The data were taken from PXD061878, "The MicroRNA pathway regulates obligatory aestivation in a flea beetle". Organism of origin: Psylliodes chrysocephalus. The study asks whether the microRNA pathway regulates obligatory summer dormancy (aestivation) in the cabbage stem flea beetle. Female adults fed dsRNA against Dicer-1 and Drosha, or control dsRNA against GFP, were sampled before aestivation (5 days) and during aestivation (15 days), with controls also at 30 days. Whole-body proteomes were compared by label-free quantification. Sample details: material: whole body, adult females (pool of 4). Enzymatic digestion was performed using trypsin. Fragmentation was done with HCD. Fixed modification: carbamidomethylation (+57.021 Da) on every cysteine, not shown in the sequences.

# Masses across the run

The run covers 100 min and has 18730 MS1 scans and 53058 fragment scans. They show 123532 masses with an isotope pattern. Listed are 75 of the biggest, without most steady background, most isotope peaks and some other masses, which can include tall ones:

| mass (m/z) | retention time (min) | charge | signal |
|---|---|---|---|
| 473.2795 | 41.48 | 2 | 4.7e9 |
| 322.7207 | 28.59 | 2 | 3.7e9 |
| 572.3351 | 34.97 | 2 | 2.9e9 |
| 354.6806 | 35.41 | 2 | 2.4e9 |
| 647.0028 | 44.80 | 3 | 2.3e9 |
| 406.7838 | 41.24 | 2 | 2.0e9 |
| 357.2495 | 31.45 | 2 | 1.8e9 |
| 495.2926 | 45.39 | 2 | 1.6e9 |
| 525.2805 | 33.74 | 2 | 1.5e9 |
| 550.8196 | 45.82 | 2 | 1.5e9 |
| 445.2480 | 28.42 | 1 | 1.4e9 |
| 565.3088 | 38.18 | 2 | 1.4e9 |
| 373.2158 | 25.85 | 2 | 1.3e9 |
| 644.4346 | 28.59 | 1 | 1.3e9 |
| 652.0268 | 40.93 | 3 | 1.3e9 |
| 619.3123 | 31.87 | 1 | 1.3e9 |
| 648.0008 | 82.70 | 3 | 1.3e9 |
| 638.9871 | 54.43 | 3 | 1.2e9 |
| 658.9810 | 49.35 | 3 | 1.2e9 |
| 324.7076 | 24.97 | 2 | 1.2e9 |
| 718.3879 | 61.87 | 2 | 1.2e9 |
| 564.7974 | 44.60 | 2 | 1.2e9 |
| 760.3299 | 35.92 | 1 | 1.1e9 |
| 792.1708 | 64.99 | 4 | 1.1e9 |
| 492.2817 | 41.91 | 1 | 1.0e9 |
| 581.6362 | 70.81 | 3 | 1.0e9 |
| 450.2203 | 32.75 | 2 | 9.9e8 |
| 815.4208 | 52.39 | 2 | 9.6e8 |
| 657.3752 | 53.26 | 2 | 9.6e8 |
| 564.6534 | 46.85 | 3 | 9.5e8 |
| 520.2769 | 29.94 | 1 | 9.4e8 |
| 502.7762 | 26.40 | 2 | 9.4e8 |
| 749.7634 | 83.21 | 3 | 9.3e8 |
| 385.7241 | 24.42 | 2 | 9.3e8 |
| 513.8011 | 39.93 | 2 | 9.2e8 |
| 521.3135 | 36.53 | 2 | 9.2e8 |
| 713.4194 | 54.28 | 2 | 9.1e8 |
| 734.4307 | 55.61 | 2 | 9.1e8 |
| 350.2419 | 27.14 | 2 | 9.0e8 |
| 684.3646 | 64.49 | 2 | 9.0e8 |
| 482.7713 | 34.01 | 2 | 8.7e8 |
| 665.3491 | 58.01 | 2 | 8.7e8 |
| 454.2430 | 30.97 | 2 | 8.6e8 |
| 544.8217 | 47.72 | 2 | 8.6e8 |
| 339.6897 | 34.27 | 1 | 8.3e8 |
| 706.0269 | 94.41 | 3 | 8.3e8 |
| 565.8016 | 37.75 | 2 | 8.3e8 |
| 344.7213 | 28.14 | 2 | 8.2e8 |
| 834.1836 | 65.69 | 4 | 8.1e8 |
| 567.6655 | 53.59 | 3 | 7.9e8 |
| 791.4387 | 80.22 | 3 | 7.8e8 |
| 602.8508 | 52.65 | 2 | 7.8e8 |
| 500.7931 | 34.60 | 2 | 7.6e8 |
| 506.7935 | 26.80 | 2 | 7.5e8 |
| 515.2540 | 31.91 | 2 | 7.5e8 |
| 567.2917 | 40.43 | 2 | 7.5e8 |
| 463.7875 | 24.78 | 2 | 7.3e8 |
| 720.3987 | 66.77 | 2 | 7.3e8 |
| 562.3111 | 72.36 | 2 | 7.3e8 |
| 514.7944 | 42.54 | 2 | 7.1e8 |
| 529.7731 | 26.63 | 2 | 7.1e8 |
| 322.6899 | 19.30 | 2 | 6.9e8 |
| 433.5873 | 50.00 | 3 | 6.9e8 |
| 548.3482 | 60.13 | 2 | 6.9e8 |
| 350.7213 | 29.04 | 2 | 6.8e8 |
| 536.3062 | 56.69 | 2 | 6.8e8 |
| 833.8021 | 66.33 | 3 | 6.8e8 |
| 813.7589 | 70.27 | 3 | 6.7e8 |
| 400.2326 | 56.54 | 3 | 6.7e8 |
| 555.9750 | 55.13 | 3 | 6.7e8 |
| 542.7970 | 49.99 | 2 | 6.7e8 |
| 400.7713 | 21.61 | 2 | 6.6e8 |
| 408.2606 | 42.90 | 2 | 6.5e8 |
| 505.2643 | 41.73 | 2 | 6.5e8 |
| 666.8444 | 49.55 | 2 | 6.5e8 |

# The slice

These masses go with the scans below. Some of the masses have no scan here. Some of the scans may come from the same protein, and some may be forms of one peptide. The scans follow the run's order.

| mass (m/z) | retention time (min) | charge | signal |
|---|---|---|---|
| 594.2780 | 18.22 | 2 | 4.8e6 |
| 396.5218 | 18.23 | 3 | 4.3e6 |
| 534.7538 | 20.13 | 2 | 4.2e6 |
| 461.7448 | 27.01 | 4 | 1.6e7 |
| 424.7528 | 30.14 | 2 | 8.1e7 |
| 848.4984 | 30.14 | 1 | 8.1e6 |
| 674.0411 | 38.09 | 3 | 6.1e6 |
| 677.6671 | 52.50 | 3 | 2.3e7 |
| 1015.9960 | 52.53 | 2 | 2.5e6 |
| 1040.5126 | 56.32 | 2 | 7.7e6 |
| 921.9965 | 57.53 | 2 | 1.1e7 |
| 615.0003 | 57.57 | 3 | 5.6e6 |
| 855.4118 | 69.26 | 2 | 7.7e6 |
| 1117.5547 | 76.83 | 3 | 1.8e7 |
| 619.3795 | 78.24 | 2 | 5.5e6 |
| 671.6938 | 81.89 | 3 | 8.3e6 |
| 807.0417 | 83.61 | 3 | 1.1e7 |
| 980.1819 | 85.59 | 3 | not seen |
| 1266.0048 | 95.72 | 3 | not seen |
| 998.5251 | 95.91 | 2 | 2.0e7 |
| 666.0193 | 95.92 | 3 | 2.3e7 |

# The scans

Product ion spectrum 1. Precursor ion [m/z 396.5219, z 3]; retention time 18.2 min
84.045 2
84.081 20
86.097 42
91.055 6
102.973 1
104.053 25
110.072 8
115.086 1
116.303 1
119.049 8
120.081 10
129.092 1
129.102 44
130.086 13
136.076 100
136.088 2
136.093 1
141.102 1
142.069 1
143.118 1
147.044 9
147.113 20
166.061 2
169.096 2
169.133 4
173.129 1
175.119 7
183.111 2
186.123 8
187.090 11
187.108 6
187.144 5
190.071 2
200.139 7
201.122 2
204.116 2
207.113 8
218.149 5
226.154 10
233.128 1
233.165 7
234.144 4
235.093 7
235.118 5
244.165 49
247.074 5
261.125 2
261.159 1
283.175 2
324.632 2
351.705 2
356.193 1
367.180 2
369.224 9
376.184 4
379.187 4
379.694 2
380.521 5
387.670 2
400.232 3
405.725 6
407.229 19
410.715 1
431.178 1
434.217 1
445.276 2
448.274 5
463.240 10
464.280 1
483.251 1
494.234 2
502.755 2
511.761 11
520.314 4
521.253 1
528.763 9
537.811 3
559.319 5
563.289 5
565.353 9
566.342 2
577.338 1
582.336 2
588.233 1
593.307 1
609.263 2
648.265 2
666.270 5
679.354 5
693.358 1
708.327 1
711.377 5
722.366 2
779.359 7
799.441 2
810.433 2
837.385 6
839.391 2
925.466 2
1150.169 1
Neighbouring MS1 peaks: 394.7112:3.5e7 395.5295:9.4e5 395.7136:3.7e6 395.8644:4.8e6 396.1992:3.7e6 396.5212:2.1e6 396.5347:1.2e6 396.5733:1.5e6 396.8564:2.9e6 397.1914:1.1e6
Matches:
#1 MMDVEHQVAK (0.99)
Marked peaks: y1-H2O at 129.102, Imm-M at 104.053, y1 at 147.113, Imm-K-NH3 at 84.081, y1-NH3 at 130.086, y8(2+) at 463.240, y9(2+) at 528.763, Imm-H at 110.072, y2-H2O at 200.139, a2 at 235.093, y7(2+) at 405.725, y2 at 218.149, y6 at 711.377, y5 at 582.336, Imm-E-H2O at 84.045, y8 at 925.466, y2-NH3 at 201.122, y4 at 445.276, y6-H2O at 693.358, y6(2+) at 356.193
Likely also present: YGKDDSLYPK (3+), giving y2 at 244.165, y3 at 407.229, y4 at 520.314, b6 at 666.270, y6 at 722.366, b7 at 779.359

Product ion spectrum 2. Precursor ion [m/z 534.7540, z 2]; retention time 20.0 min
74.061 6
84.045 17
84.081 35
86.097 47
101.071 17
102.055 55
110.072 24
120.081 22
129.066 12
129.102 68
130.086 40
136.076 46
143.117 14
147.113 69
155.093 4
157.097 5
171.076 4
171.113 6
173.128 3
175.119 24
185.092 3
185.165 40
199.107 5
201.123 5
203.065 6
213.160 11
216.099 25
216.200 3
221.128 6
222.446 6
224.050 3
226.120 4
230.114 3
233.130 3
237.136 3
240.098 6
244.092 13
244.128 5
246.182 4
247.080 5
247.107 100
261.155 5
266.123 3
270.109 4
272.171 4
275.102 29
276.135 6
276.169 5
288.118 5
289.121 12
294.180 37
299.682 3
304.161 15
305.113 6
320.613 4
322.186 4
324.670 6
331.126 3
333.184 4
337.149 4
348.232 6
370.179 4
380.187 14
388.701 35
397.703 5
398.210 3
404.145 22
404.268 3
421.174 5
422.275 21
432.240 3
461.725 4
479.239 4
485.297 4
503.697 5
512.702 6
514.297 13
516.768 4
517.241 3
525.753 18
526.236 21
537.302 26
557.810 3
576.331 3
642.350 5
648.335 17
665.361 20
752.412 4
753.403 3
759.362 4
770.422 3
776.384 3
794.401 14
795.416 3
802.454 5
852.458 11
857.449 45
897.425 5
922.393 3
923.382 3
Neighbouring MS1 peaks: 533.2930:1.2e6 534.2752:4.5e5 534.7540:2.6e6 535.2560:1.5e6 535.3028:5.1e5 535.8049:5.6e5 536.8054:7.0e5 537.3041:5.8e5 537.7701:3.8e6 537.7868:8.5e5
Matches:
#1 (-17.03)-QYEQDKFK (0.99)
Marked peaks: a2 at 247.107, y1 at 147.113, y1-H2O at 129.102, Imm-E at 102.055, Imm-Y at 136.076, y1-NH3 at 130.086, y2 at 294.180, Imm-K-NH3 at 84.081, y6-H2O(2+) at 388.701, b2 at 275.102, y4 at 537.302, int QD-CO at 216.099, Imm-F at 120.081, b3 at 404.145, y3 at 422.275, prec-NH3(2+) at 526.236, y5 at 665.361, a1 at 84.045, y5-NH3 at 648.335, Imm-Q at 101.071, y6 at 794.401, int QD at 244.092, y5-NH3(2+) at 324.670, y2-H2O at 276.169, y6(2+) at 397.703, int DK at 244.128, int YEQ at 421.174, y5(2+) at 333.184, y7(2+) at 479.239, b7 at 922.393, y3-H2O at 404.268

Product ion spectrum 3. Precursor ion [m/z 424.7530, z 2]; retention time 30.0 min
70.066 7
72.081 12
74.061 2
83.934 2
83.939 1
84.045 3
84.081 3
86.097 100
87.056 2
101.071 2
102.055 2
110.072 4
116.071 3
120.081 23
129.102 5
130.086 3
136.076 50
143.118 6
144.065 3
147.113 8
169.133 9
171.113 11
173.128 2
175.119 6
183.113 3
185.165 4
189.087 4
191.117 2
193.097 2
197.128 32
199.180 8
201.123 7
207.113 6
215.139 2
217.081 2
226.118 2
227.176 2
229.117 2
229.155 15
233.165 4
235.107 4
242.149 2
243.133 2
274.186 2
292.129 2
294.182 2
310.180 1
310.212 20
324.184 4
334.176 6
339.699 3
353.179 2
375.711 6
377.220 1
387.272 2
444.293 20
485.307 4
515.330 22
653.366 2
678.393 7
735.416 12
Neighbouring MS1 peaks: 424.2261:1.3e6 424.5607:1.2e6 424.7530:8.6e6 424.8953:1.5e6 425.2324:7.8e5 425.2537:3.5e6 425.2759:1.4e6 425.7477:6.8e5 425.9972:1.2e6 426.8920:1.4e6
Matches:
#1 LGYAGLVR (0.99)
Marked peaks: Imm-L/I at 86.097, Imm-Y at 136.076, y5 at 515.330, y4 at 444.293, Imm-V at 72.081, y7 at 735.416, b2 at 171.113, y6 at 678.393, a2 at 143.118, y1 at 175.119, int YA-CO at 207.113, b3 at 334.176, int YA at 235.107, y6(2+) at 339.699, int GYA at 292.129, y2 at 274.186, y3 at 387.272, int AGL at 242.149

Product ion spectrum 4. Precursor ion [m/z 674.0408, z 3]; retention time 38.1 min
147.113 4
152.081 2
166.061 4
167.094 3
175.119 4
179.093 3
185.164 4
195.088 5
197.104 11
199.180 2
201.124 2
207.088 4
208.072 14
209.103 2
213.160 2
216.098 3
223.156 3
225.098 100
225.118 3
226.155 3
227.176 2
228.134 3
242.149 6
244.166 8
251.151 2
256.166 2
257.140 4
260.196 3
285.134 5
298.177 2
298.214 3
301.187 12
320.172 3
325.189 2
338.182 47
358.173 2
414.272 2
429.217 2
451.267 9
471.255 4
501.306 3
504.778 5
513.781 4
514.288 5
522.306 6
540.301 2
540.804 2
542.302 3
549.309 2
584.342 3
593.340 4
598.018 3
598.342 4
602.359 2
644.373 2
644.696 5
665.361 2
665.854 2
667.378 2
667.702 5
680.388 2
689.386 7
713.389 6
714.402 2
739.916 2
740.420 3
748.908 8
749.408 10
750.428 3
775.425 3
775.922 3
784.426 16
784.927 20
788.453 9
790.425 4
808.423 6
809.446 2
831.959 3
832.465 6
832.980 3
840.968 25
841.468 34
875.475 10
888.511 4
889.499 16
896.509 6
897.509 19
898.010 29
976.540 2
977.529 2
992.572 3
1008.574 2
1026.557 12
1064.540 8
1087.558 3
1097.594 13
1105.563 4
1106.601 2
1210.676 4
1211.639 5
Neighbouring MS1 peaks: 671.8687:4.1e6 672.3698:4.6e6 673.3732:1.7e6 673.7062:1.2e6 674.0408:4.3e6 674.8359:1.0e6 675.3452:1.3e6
Matches:
#1 SHILAASQIAHTVSTSLGPK at M+2 (0.99)
Marked peaks: b2 at 225.098, b3 at 338.182, y17(2+) iso1 at 841.468, y18(2+) iso1 at 898.010, y17(2+) at 840.968, y16(2+) iso1 at 784.927, y18(2+) at 897.509, y9 at 889.499, y16(2+) at 784.426, y11 at 1097.594, y10 at 1026.557, y3 at 301.187, a2 at 197.104, y15(2+) iso1 at 749.408, b4 at 451.267, y8 at 788.453, y15(2+) at 748.908, y2 at 244.166, y7 at 689.386, b8 at 808.423, y17-H2O(2+) iso1 at 832.465, y14(2+) at 713.389, y5-H2O(2+) at 242.149, b5 at 522.306, y10(2+) iso1 at 514.288, prec-NH3(3+) at 667.702, y10-H2O(2+) at 504.778, b8-H2O at 790.425, y10(2+) at 513.781, b6 at 593.340, y12 at 1210.676, y1 at 147.113, y18-H2O(2+) at 888.511, b2-H2O at 207.088, y16-H2O(2+) iso1 at 775.922, y6-H2O at 584.342, y5 at 501.306, y17-H2O(2+) at 831.959, b3-H2O at 320.172, int ILA at 298.214, y16-H2O(2+) at 775.425, int SQ at 216.098, y2-H2O at 226.155, y5(2+) at 251.151, int IL-CO at 199.180, int IL at 227.176, int TV at 201.124, y11-H2O(2+) iso1 at 540.804, int AH at 209.103, b13(2+) at 665.361, int AASQ at 358.173, y11-H2O(2+) at 540.301, int LAA at 256.166, y4 at 414.272

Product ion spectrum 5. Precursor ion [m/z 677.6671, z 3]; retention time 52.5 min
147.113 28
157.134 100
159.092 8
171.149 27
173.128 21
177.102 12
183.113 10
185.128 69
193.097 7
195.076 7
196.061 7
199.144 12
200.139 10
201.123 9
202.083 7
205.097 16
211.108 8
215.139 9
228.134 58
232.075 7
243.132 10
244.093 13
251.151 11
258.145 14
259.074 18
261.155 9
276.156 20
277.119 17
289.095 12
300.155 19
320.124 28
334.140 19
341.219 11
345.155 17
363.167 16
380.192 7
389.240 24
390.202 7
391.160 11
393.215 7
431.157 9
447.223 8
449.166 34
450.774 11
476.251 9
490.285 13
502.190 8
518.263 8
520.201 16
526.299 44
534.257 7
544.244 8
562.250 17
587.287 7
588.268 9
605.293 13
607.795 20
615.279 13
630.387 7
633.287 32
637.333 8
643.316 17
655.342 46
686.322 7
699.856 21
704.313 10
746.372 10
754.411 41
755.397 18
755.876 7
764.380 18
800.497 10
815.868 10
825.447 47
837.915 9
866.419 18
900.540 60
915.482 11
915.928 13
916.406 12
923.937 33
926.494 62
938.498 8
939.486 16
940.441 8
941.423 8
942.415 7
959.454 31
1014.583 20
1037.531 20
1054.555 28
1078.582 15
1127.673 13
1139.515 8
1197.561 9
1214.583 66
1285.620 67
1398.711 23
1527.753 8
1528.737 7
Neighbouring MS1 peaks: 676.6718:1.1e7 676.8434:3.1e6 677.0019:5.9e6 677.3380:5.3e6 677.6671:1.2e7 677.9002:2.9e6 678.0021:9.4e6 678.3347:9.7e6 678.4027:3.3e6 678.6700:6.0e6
Matches:
#1 IADGFELACQTAVEHLEK (0.99)
Marked peaks: a2 at 157.134, b2 at 185.128, y11 at 1285.620, y10 at 1214.583, y8 at 926.494, y7 at 825.447, y5 at 655.342, y4 at 526.299, y6 at 754.411, int DGFE at 449.166, y16(2+) at 923.937, b6 at 633.287, y17(2+) at 959.454, y1 at 147.113, y9 at 1054.555, int DGF at 320.124, y3 at 389.240, y12 at 1398.711, y12(2+) at 699.856, y10(2+) at 607.795, y2 at 276.156, y9-NH3 at 1037.531, b3 at 300.155, int GFE at 334.140, y13(2+) at 764.380, y15(2+) at 866.419, int FE at 277.119, y11(2+) at 643.316, int GF at 205.097, y2-H2O at 258.145, a6 at 605.293, b6-H2O at 615.279, int ADG at 244.093, int GF-CO at 177.102, int CQ at 289.095, int HL at 251.151, int ADGF at 391.160, b7 at 746.372, int EL at 243.132, y14(2+) at 837.915, int EL-CO at 215.139, y10-NH3 at 1197.561, y5-H2O at 637.333, int GFEL at 447.223, y13 at 1527.753, int EHL at 380.192, int FEL at 390.202, int AC at 232.075

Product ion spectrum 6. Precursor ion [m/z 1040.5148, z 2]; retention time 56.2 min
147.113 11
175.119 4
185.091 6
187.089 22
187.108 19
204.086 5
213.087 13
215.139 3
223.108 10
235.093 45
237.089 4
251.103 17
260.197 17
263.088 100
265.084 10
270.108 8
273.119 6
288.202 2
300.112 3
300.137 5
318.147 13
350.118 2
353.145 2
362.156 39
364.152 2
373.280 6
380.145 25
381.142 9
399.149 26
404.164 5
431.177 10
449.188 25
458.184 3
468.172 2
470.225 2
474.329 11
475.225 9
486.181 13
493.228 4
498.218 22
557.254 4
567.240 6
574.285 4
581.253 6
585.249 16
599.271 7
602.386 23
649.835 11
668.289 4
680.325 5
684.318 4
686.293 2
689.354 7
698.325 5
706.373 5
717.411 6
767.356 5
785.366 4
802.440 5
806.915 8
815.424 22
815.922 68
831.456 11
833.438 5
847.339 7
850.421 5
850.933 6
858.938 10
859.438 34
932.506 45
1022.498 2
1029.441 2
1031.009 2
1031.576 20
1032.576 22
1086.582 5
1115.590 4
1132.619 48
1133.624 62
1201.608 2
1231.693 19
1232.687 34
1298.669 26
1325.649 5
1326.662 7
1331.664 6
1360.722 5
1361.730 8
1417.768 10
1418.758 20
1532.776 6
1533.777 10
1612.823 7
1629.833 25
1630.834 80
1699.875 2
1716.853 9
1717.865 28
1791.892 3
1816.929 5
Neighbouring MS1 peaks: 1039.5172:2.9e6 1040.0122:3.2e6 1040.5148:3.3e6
Matches:
#1 MMVSPDGEVTVTNDGATILK at M+2 (0.99)
Marked peaks: b2 at 263.088, y16 iso1 at 1630.834, y16(2+) iso1 at 815.922, y11 iso1 at 1133.624, y11 at 1132.619, a2 at 235.093, y9 at 932.506, b3 at 362.156, y17(2+) iso1 at 859.438, y12 iso1 at 1232.687, y17 iso1 at 1717.865, int PDGE at 399.149, b4 at 449.188, y16 at 1629.833, y6 at 602.386, y10 iso1 at 1032.576, y16(2+) at 815.424, int PDGEV at 498.218, y10 at 1031.576, y12 at 1231.693, int VS at 187.108, y2 at 260.197, int MVS at 318.147, int PD at 213.087, y8 at 831.456, y4 at 474.329, y1 at 147.113, y15 iso1 at 1533.777, y14 at 1417.768, y17(2+) at 858.938, b4-H2O at 431.177, y17 at 1716.853, y13 iso1 at 1361.730, y16-NH3(2+) at 806.915, int PDG at 270.108, b8 at 847.339, y16-NH3 at 1612.823, y3 at 373.280, int SP at 185.091, y7 at 717.411, y15 at 1532.776, int MVS-H2O at 300.137, y17-NH3(2+) at 850.421, y13 at 1360.722, y11-NH3 at 1115.590, int TI at 215.139, b10-H2O at 1029.441, prec-NH3(2+) at 1031.009

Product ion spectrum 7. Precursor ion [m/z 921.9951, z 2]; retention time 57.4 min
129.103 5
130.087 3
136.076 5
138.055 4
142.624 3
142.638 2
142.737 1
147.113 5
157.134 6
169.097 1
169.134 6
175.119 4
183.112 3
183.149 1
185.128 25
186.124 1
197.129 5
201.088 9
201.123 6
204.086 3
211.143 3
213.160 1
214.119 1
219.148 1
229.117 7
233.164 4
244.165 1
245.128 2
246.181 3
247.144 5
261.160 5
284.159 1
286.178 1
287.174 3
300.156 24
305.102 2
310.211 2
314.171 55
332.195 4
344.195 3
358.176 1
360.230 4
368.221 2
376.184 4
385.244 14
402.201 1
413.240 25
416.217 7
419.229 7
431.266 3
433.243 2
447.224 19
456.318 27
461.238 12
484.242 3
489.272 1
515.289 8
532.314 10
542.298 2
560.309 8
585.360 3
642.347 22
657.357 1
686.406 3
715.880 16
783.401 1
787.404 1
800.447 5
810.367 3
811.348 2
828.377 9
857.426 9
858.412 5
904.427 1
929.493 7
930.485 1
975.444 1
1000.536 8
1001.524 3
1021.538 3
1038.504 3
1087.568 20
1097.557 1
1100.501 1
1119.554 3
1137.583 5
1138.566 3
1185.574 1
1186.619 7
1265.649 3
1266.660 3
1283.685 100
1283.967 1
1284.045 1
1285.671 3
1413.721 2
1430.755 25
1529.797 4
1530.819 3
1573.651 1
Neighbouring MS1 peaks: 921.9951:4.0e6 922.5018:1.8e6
Matches:
#1 IAEVFPVSAENTEPLVK (0.99)
Marked peaks: y12 at 1283.685, b3 at 314.171, y4 at 456.318, b2 at 185.128, y13 at 1430.755, b4 at 413.240, int AEV at 300.156, y12(2+) at 642.347, y10 at 1087.568, int AEVF at 447.224, y13(2+) at 715.880, a4 at 385.244, a5 at 532.314, int AE at 201.088, y9 at 1000.536, b5 at 560.309, y8 at 929.493, y11 at 1186.619, int EV at 229.117, a2 at 157.134, int EV-CO at 201.123, int PV-CO at 169.134, y7 at 800.447, int VF at 247.144, y1 at 147.113, int PV at 197.129, y1-H2O at 129.103, int EVF at 376.184, int VFP at 344.195, y12-NH3 at 1266.660, int PL at 211.143, int PVSAE at 484.242, y6 at 686.406, y2 at 246.181, y5 at 585.360, y1-NH3 at 130.087, b5-H2O at 542.298, y13-NH3 at 1413.721, int PLV at 310.211, int FP at 245.128, int LV at 213.160, int VF-CO at 219.148, int PVS at 284.159, int EVF-H2O at 358.176, int PL-CO at 183.149, b6 at 657.357, a3 at 286.178

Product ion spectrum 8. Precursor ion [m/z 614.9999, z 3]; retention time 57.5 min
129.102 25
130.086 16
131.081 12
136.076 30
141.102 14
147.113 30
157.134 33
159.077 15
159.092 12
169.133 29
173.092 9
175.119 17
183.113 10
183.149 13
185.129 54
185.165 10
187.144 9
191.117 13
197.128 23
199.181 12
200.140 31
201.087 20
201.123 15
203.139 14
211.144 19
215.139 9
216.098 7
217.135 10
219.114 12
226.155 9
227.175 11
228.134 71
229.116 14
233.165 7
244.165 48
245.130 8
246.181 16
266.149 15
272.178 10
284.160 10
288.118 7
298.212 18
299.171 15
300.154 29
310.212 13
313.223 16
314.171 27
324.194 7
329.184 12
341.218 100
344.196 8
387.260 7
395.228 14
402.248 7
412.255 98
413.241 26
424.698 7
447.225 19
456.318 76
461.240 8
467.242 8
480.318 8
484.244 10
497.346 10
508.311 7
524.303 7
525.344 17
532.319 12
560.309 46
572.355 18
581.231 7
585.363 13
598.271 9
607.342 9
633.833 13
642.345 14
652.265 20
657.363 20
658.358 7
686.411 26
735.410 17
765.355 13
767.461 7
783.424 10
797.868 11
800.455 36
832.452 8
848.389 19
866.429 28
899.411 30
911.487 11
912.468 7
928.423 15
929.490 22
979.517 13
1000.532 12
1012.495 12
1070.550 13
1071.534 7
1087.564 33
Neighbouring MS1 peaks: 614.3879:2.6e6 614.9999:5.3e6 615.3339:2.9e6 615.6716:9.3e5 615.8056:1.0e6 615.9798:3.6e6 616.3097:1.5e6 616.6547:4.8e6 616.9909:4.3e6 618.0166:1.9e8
Same neutral mass as scan 7, in a different charge state and at about the same time. Shared peaks include scan 7's y4, y5, y6, y7, y8, y9, y10 and y12(2+).
Matches:
#1 IAEVFPVSAENTEPLVK (0.99)
Marked peaks: y4 at 456.318, b2 at 185.129, b5 at 560.309, y7 at 800.455, a2 at 157.134, y10 at 1087.564, y1 at 147.113, int AEV at 300.154, b3 at 314.171, y6 at 686.411, b4 at 413.241, y1-H2O at 129.102, y8 at 929.490, b6 at 657.363, int AEVF at 447.225, y1-NH3 at 130.086, y2 at 246.181, int PVS-H2O at 266.149, y12(2+) at 642.345, b4-H2O at 395.228, y12-NH3(2+) at 633.833, int PLV at 310.212, y5 at 585.363, y9 at 1000.532, y8-H2O at 911.487, int PVS at 284.160, y7-NH3 at 783.424, int PVSAE at 484.244, int VFP at 344.196, int SAE at 288.118, y8-NH3 at 912.468
Likely also present: GHEQEALTLMQSYLPK (3+), giving y2 at 244.165, b5 at 581.231, y5 at 607.342, b6 at 652.265, b7 at 765.355

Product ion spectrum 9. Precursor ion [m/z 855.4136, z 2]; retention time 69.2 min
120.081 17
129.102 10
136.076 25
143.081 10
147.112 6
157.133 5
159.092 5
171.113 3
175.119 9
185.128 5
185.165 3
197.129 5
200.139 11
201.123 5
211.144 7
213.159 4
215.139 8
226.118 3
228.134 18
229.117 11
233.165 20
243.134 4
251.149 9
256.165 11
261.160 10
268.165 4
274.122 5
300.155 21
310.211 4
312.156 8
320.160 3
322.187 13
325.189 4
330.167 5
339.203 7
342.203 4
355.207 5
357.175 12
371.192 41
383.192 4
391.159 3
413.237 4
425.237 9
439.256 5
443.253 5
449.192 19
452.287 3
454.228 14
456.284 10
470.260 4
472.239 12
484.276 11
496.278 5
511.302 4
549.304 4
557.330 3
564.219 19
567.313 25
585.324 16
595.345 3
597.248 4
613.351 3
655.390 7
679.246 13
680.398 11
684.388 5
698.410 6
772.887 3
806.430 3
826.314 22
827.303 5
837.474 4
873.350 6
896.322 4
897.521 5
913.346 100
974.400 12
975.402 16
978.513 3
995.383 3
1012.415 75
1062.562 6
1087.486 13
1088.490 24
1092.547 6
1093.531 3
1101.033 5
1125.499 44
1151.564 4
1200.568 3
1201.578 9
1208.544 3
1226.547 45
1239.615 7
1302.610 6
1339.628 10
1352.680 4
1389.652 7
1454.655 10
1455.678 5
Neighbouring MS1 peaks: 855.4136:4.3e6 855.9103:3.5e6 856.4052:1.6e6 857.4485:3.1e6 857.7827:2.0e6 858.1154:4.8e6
Matches:
#1 AALDLTLVSFDDCNR (0.99)
Marked peaks: y7 at 913.346, y8 at 1012.415, y10 at 1226.547, y9 at 1125.499, b4 at 371.192, b6-H2O at 567.313, y6 at 826.314, int ALD at 300.155, y3 at 449.192, y4 at 564.219, Imm-F at 120.081, b6 at 585.324, y5 at 679.246, int LD at 229.117, b5 at 484.276, b7-H2O at 680.398, b3 at 256.165, y11 at 1339.628, y12 at 1454.655, b2 at 143.081, a5 at 456.284, y1 at 175.119, int LT at 215.139, int DLT-H2O at 312.156, b7 at 698.410, int AL at 185.128, int DLT at 330.167, int LDLT at 443.253, int LT-H2O at 197.129, int LD-CO at 201.123, int AL-CO at 157.133, int ALDL at 413.237, int LV at 213.159, y7-NH3 at 896.322, int LDL at 342.203, int LV-CO at 185.165, a6 at 557.330, y10-H2O at 1208.544, y8-NH3 at 995.383

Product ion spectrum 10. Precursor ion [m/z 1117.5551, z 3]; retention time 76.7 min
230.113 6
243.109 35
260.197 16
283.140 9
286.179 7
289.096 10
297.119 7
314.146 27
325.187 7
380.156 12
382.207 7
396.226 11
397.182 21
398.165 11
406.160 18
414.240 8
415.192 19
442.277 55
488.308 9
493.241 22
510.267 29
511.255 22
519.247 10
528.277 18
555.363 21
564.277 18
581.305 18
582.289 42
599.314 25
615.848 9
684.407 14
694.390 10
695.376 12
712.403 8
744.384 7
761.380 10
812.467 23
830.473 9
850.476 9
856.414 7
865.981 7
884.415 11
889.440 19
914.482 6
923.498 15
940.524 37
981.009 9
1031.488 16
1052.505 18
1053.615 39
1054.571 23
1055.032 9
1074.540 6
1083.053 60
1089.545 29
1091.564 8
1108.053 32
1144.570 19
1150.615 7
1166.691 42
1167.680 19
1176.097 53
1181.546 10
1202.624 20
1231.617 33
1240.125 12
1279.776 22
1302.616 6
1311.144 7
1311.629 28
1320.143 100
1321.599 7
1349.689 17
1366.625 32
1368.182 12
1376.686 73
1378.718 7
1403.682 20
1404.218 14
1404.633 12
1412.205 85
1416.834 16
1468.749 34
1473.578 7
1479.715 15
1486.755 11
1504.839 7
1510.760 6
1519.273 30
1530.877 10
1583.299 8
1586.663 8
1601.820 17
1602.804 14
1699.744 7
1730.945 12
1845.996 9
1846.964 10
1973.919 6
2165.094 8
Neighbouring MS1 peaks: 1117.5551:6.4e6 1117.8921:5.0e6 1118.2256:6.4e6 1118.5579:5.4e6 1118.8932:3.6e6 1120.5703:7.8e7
Matches:
#1 NAGATLAICQWGFDDEANHLLLQQELPAVR (0.99)
Marked peaks: y22(2+) at 1320.143, y24(2+) at 1412.205, y23(2+) at 1376.686, y19(2+) at 1083.053, y4 at 442.277, y20(2+) at 1176.097, b7-NH3 at 582.289, y10 at 1166.691, y9 at 1053.615, y8 at 940.524, b3 at 243.109, y25(2+) at 1468.749, y21-NH3(2+) at 1231.617, y26(2+) at 1519.273, b6-H2O at 510.267, y22-NH3(2+) at 1311.629, b4 at 314.146, b7 at 599.314, y7 at 812.467, y11 at 1279.776, b6-NH3 at 511.255, y5 at 555.363, b5-H2O at 397.182, y24-NH3(2+) at 1403.682, b5 at 415.192, b6 at 528.277, b7-H2O at 581.305, y12 at 1416.834, y16(2+) at 923.498, y6 at 684.407, y21(2+) at 1240.125, b8-NH3 at 695.376, y23-NH3(2+) at 1368.182, y15 at 1730.945, b5-NH3 at 398.165, b8-H2O at 694.390, int CQ at 289.096, y13 at 1530.877, y16 at 1845.996, y17(2+) at 981.009, y19 at 2165.094, b8 at 712.403, y28(2+) at 1583.299, y22-H2O(2+) at 1311.144, b4-NH3 at 297.119, int ATL at 286.179, y15(2+) at 865.981, y26-NH3(2+) at 1510.760, int GAT at 230.113, y16-H2O(2+) at 914.482, y19-NH3(2+) at 1074.540

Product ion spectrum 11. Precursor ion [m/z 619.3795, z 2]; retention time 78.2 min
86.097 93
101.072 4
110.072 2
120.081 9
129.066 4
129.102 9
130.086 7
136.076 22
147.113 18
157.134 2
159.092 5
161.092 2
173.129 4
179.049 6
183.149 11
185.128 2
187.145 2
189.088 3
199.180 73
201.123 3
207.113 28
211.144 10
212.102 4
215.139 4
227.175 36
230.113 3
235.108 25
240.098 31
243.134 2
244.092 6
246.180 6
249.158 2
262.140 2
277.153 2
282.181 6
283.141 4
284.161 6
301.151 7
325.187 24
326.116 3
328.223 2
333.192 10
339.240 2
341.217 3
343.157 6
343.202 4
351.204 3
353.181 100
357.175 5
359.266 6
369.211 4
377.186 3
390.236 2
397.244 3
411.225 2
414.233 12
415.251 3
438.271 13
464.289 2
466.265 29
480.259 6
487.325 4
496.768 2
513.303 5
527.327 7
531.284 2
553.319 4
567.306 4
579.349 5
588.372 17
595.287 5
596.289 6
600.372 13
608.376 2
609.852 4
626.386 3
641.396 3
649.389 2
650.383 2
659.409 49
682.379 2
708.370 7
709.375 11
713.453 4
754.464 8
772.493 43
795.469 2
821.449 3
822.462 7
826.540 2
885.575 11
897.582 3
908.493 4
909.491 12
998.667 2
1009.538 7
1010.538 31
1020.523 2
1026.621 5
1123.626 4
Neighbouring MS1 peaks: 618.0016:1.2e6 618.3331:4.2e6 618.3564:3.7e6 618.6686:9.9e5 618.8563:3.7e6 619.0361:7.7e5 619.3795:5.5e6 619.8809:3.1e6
Matches:
#1 (-17.03)-QQLLLATQLVK (0.99)
Marked peaks: b3 at 353.181, Imm-L/I at 86.097, y6 at 659.409, y7 at 772.493, b2 at 240.098, b4 at 466.265, a3 at 325.187, y1 at 147.113, y5 at 588.372, a4 at 438.271, int LATQ at 414.233, y8 at 885.575, y1-H2O at 129.102, y1-NH3 at 130.086, int ATQ at 301.151, y3 at 359.266, y2 at 246.180, b5 at 579.349, y4 at 487.325, int ATQ-H2O at 283.141, Imm-Q at 101.072, a2 at 212.102, int QLV at 341.217, int TQ at 230.113, y6-H2O at 641.396, int LA at 185.128, b6 at 650.383, y9 at 998.667, int LA-CO at 157.134
Likely also present: LLTSIIDFWK (2+), giving b2 at 227.175, b3 at 328.223, y2 at 333.192, y3 at 480.259, y4 at 595.287, y5 at 708.370, y6 at 821.449, y7 at 908.493, y8 at 1009.538

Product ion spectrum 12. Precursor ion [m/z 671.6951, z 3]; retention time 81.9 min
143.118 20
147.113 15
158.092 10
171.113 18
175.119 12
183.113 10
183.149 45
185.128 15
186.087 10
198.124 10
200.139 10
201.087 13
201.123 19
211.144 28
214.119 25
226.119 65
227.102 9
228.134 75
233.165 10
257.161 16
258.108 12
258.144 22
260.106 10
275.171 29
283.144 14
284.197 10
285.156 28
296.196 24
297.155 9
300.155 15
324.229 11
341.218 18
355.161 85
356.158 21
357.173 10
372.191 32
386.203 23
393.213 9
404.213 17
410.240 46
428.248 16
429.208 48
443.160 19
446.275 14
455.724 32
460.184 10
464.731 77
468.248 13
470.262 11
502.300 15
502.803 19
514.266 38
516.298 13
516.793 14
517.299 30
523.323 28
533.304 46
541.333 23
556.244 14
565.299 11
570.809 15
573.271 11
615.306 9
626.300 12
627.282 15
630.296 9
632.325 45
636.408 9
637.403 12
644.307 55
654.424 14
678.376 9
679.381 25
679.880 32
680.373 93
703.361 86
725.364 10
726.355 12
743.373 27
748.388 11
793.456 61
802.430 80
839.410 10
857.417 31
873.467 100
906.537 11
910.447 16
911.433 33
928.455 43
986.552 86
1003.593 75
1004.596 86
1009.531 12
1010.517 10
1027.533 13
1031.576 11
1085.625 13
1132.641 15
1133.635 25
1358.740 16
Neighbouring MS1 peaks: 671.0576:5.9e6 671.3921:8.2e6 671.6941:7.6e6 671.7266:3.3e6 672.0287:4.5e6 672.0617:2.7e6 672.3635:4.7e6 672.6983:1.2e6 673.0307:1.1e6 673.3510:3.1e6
Matches:
#1 QMAEIAVNAVLAVADLEQK (0.99)
Marked peaks: y8 at 873.467, y9 at 986.552, y6 at 703.361, y7 at 802.430, b6 at 644.307, y5 at 632.325, b9 at 928.455, b9-NH3 at 911.433, b8 at 857.417, y4 at 517.299, y2 at 275.171, int AVN at 285.156, b7 at 743.373, y3-H2O at 386.203, y2-NH3 at 258.144, b4-NH3 at 443.160, y3 at 404.213, b9-H2O at 910.447, y2-H2O at 257.161, b6-NH3 at 627.282, y1 at 147.113, int ADL at 300.155, b5-NH3 at 556.244, y10 at 1085.625, b6-H2O at 626.300, b7-NH3 at 726.355, b5 at 573.271, int IAV at 284.197, b4 at 460.184, b7-H2O at 725.364, b8-H2O at 839.410, b2 at 260.106

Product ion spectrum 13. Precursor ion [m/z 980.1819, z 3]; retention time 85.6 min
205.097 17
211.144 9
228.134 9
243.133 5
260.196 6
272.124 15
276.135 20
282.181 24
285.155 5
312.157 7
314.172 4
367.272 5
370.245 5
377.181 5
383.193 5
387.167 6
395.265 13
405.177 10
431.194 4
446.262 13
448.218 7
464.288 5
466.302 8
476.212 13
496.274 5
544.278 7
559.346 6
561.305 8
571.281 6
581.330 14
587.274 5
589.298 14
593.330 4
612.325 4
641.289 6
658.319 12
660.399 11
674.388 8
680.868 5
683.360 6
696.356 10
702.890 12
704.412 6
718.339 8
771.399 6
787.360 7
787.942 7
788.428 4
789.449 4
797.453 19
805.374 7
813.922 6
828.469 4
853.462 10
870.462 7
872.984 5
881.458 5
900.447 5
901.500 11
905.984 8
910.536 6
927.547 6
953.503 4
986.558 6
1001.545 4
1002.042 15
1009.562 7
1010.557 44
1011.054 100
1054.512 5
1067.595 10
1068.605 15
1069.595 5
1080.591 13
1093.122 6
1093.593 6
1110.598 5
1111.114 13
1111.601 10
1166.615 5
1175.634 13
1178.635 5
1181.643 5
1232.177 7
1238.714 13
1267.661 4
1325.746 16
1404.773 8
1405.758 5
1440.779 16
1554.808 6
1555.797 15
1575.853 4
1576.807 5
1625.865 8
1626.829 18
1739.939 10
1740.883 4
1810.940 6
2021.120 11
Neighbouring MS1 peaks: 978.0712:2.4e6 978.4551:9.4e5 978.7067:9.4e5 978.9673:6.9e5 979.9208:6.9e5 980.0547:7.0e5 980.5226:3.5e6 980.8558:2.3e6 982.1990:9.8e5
Matches:
#1 GFAEALESIPLALADN(+0.98)SGLSAIHTLGEIK (0.99)
Marked peaks: y20(2+) at 1011.054, int PLA at 282.181, b3 at 276.135, y7 at 797.453, y16 at 1626.829, b2 at 205.097, y13 at 1325.746, y14 at 1440.779, y15 at 1555.797, y20-H2O(2+) at 1002.042, y10 at 1068.605, int AEA at 272.124, int PLALAD at 581.330, b6 at 589.298, int IPLA at 395.265, b5 at 476.212, y4 at 446.262, y12 at 1238.714, y23(2+) at 1175.634, y22(2+) at 1111.114, y6 at 660.399, y20 at 2021.120, b4 at 405.177, y17 at 1739.939, y21(2+) at 1067.595, int IP at 211.144, a6 at 561.305, y18(2+) at 905.984, b7 at 718.339, int PLALA at 466.302, a5 at 448.218, b8-H2O at 787.360, y17(2+) at 870.462, y24(2+) at 1232.177, b8 at 805.374, y5 at 559.346, y16(2+) at 813.922, b6-H2O at 571.281, y8 at 910.536, b4-H2O at 387.167, y2 at 260.196, y18 at 1810.940, a4 at 377.181, b11-H2O at 1110.598, y23-H2O(2+) at 1166.615, b9-H2O at 900.447, int LE at 243.133, int EAL at 314.172

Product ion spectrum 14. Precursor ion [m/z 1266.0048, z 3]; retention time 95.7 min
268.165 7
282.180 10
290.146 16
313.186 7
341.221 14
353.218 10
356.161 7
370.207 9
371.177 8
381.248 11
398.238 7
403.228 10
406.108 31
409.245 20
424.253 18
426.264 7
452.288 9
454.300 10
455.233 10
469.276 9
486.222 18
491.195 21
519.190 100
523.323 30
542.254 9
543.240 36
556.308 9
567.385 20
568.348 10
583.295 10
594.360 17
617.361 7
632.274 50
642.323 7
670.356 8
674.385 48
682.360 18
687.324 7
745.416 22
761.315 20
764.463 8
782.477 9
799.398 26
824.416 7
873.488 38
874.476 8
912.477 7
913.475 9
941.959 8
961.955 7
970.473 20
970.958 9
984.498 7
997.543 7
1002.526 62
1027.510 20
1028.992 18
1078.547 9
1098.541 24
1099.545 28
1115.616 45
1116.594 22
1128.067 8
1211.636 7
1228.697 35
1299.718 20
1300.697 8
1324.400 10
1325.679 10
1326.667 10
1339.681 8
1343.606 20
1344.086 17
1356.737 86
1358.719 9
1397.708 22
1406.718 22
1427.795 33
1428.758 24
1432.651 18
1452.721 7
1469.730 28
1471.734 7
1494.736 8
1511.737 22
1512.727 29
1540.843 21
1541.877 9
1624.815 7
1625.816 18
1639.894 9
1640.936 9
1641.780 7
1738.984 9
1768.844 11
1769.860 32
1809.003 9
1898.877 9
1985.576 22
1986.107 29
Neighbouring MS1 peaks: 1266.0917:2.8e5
Matches:
#1 LLVQLSQSQDDEIGDGTTGVVVLAGALLEQAGTLLDR at M+1 (0.99)
Marked peaks: y13 at 1356.737, y9 at 1002.526, y6 at 674.385, y10 at 1115.616, y8 at 873.488, y11 at 1228.697, y14 at 1427.795, b13 at 1469.730, y7 at 745.416, y15 at 1540.843, b5 at 567.385, y12 at 1299.718, y2 at 290.146, int LVQ at 341.221, b4 at 454.300, y3 at 403.228, y17 at 1738.984, b7 at 782.477, y13-NH3(2+) at 670.356, b7-H2O at 764.463, y9-H2O at 984.498, int LAGA at 313.186, b15 at 1641.780, y5 at 617.361, b13-NH3 at 1452.721

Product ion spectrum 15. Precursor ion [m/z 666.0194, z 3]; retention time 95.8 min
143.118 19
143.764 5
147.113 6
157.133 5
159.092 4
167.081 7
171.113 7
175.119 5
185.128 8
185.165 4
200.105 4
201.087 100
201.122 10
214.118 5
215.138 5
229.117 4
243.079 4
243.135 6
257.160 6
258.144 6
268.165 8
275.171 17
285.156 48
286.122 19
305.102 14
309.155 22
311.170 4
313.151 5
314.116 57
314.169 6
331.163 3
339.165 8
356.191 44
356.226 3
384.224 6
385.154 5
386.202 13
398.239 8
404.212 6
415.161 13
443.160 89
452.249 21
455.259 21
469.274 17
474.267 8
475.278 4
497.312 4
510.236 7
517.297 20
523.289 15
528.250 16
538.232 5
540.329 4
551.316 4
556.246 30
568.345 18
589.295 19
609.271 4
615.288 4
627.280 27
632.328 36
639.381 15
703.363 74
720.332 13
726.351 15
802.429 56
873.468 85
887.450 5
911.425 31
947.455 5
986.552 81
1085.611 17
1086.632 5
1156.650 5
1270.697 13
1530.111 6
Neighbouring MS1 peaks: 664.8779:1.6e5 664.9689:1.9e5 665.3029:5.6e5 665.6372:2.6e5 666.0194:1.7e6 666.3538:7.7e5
Against scan 12, the neutral mass is about 17.03 Da lighter. Recurring here: scan 12's y3, y4, y5, y6, y7, y8, y9 and y10. Moved by the same mass: scan 12's b2 to 243.079, b4 to 443.160, b5 to 556.246, b6 to 627.280, b7 to 726.351.
Matches:
#1 (-17.03)-QMAEIAVNAVLAVADLEQK (0.99)
Marked peaks: int AE at 201.087, b4 at 443.160, y8 at 873.468, y9 at 986.552, y6 at 703.363, b3 at 314.116, y7 at 802.429, int AVN at 285.156, int AVNA at 356.191, y5 at 632.328, b9 at 911.425, b5 at 556.246, b6 at 627.280, y4 at 517.297, int AV-CO at 143.118, a3 at 286.122, y2 at 275.171, y10 at 1085.611, a5 at 528.250, b7 at 726.351, y3-H2O at 386.202, a4 at 415.161, y12 at 1270.697, int DL-CO at 201.122, int IAVN at 398.239, int IA at 185.128, int AV at 171.113, int EI at 243.135, y1 at 147.113, y3 at 404.212, y2-NH3 at 258.144, int VNAV at 384.224, int AEI at 314.169, y2-H2O at 257.160, int VN at 214.118, int IA-CO at 157.133, int EI-CO at 215.138, y11 at 1156.650, b5-H2O at 538.232, int DL at 229.117, b2 at 243.079, y5-NH3 at 615.288, b6-H2O at 609.271

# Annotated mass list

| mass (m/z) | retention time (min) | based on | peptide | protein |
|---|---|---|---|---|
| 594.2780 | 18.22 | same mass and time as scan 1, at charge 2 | MMDVEHQVAK | T-complex protein 1 subunit epsilon (A0A9P0GH00) |
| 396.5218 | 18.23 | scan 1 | MMDVEHQVAK | T-complex protein 1 subunit epsilon (A0A9P0GH00) |
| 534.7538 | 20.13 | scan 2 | (-17.03)-QYEQDKFK | T-complex protein 1 subunit epsilon (A0A9P0GH00) |
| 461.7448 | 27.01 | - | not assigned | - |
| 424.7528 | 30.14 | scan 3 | LGYAGLVR | T-complex protein 1 subunit epsilon (A0A9P0GH00) |
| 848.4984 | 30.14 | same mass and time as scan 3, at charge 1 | LGYAGLVR | T-complex protein 1 subunit epsilon (A0A9P0GH00) |
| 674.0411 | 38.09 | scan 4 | SHILAASQIAHTVSTSLGPK at M+2 | T-complex protein 1 subunit epsilon (A0A9P0GH00) |
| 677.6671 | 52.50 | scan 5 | IADGFELACQTAVEHLEK | T-complex protein 1 subunit epsilon (A0A9P0GH00) |
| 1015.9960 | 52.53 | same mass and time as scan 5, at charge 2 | IADGFELACQTAVEHLEK | T-complex protein 1 subunit epsilon (A0A9P0GH00) |
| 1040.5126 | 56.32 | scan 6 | MMVSPDGEVTVTNDGATILK at M+2 | T-complex protein 1 subunit epsilon (A0A9P0GH00) |
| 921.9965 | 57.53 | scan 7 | IAEVFPVSAENTEPLVK | T-complex protein 1 subunit epsilon (A0A9P0GH00) |
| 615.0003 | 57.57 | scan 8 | IAEVFPVSAENTEPLVK | T-complex protein 1 subunit epsilon (A0A9P0GH00) |
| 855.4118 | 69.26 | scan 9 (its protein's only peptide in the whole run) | AALDLTLVSFDDCNR | Peptidase S1 domain-containing protein (A0A9P0CX78) (rests on one peptide) |
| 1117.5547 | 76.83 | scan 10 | NAGATLAICQWGFDDEANHLLLQQELPAVR | T-complex protein 1 subunit epsilon (A0A9P0GH00) |
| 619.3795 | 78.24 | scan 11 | (-17.03)-QQLLLATQLVK | T-complex protein 1 subunit epsilon (A0A9P0GH00) |
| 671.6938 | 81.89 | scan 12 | QMAEIAVNAVLAVADLEQK | T-complex protein 1 subunit epsilon (A0A9P0GH00) |
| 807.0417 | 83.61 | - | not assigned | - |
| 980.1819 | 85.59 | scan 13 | GFAEALESIPLALADN(+0.98)SGLSAIHTLGEIK | T-complex protein 1 subunit epsilon (A0A9P0GH00) |
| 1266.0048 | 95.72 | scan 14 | LLVQLSQSQDDEIGDGTTGVVVLAGALLEQAGTLLDR at M+1 | T-complex protein 1 subunit epsilon (A0A9P0GH00) |
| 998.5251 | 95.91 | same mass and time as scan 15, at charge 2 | (-17.03)-QMAEIAVNAVLAVADLEQK | T-complex protein 1 subunit epsilon (A0A9P0GH00) |
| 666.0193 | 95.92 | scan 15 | (-17.03)-QMAEIAVNAVLAVADLEQK | T-complex protein 1 subunit epsilon (A0A9P0GH00) |

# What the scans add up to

- Scans 1, 2, 3, 4, 5, 6, 7, 8, 10, 11, 12, 13, 14 and 15: 12 peptides of T-complex protein 1 subunit epsilon (PSYICH_LOCUS14974, A0A9P0GH00). These scans cover residues 37-56, 61-127, 134-168, 185-203, 280-287, 295-324, 354-361, 451-479 and 516-526 of its 540 residues.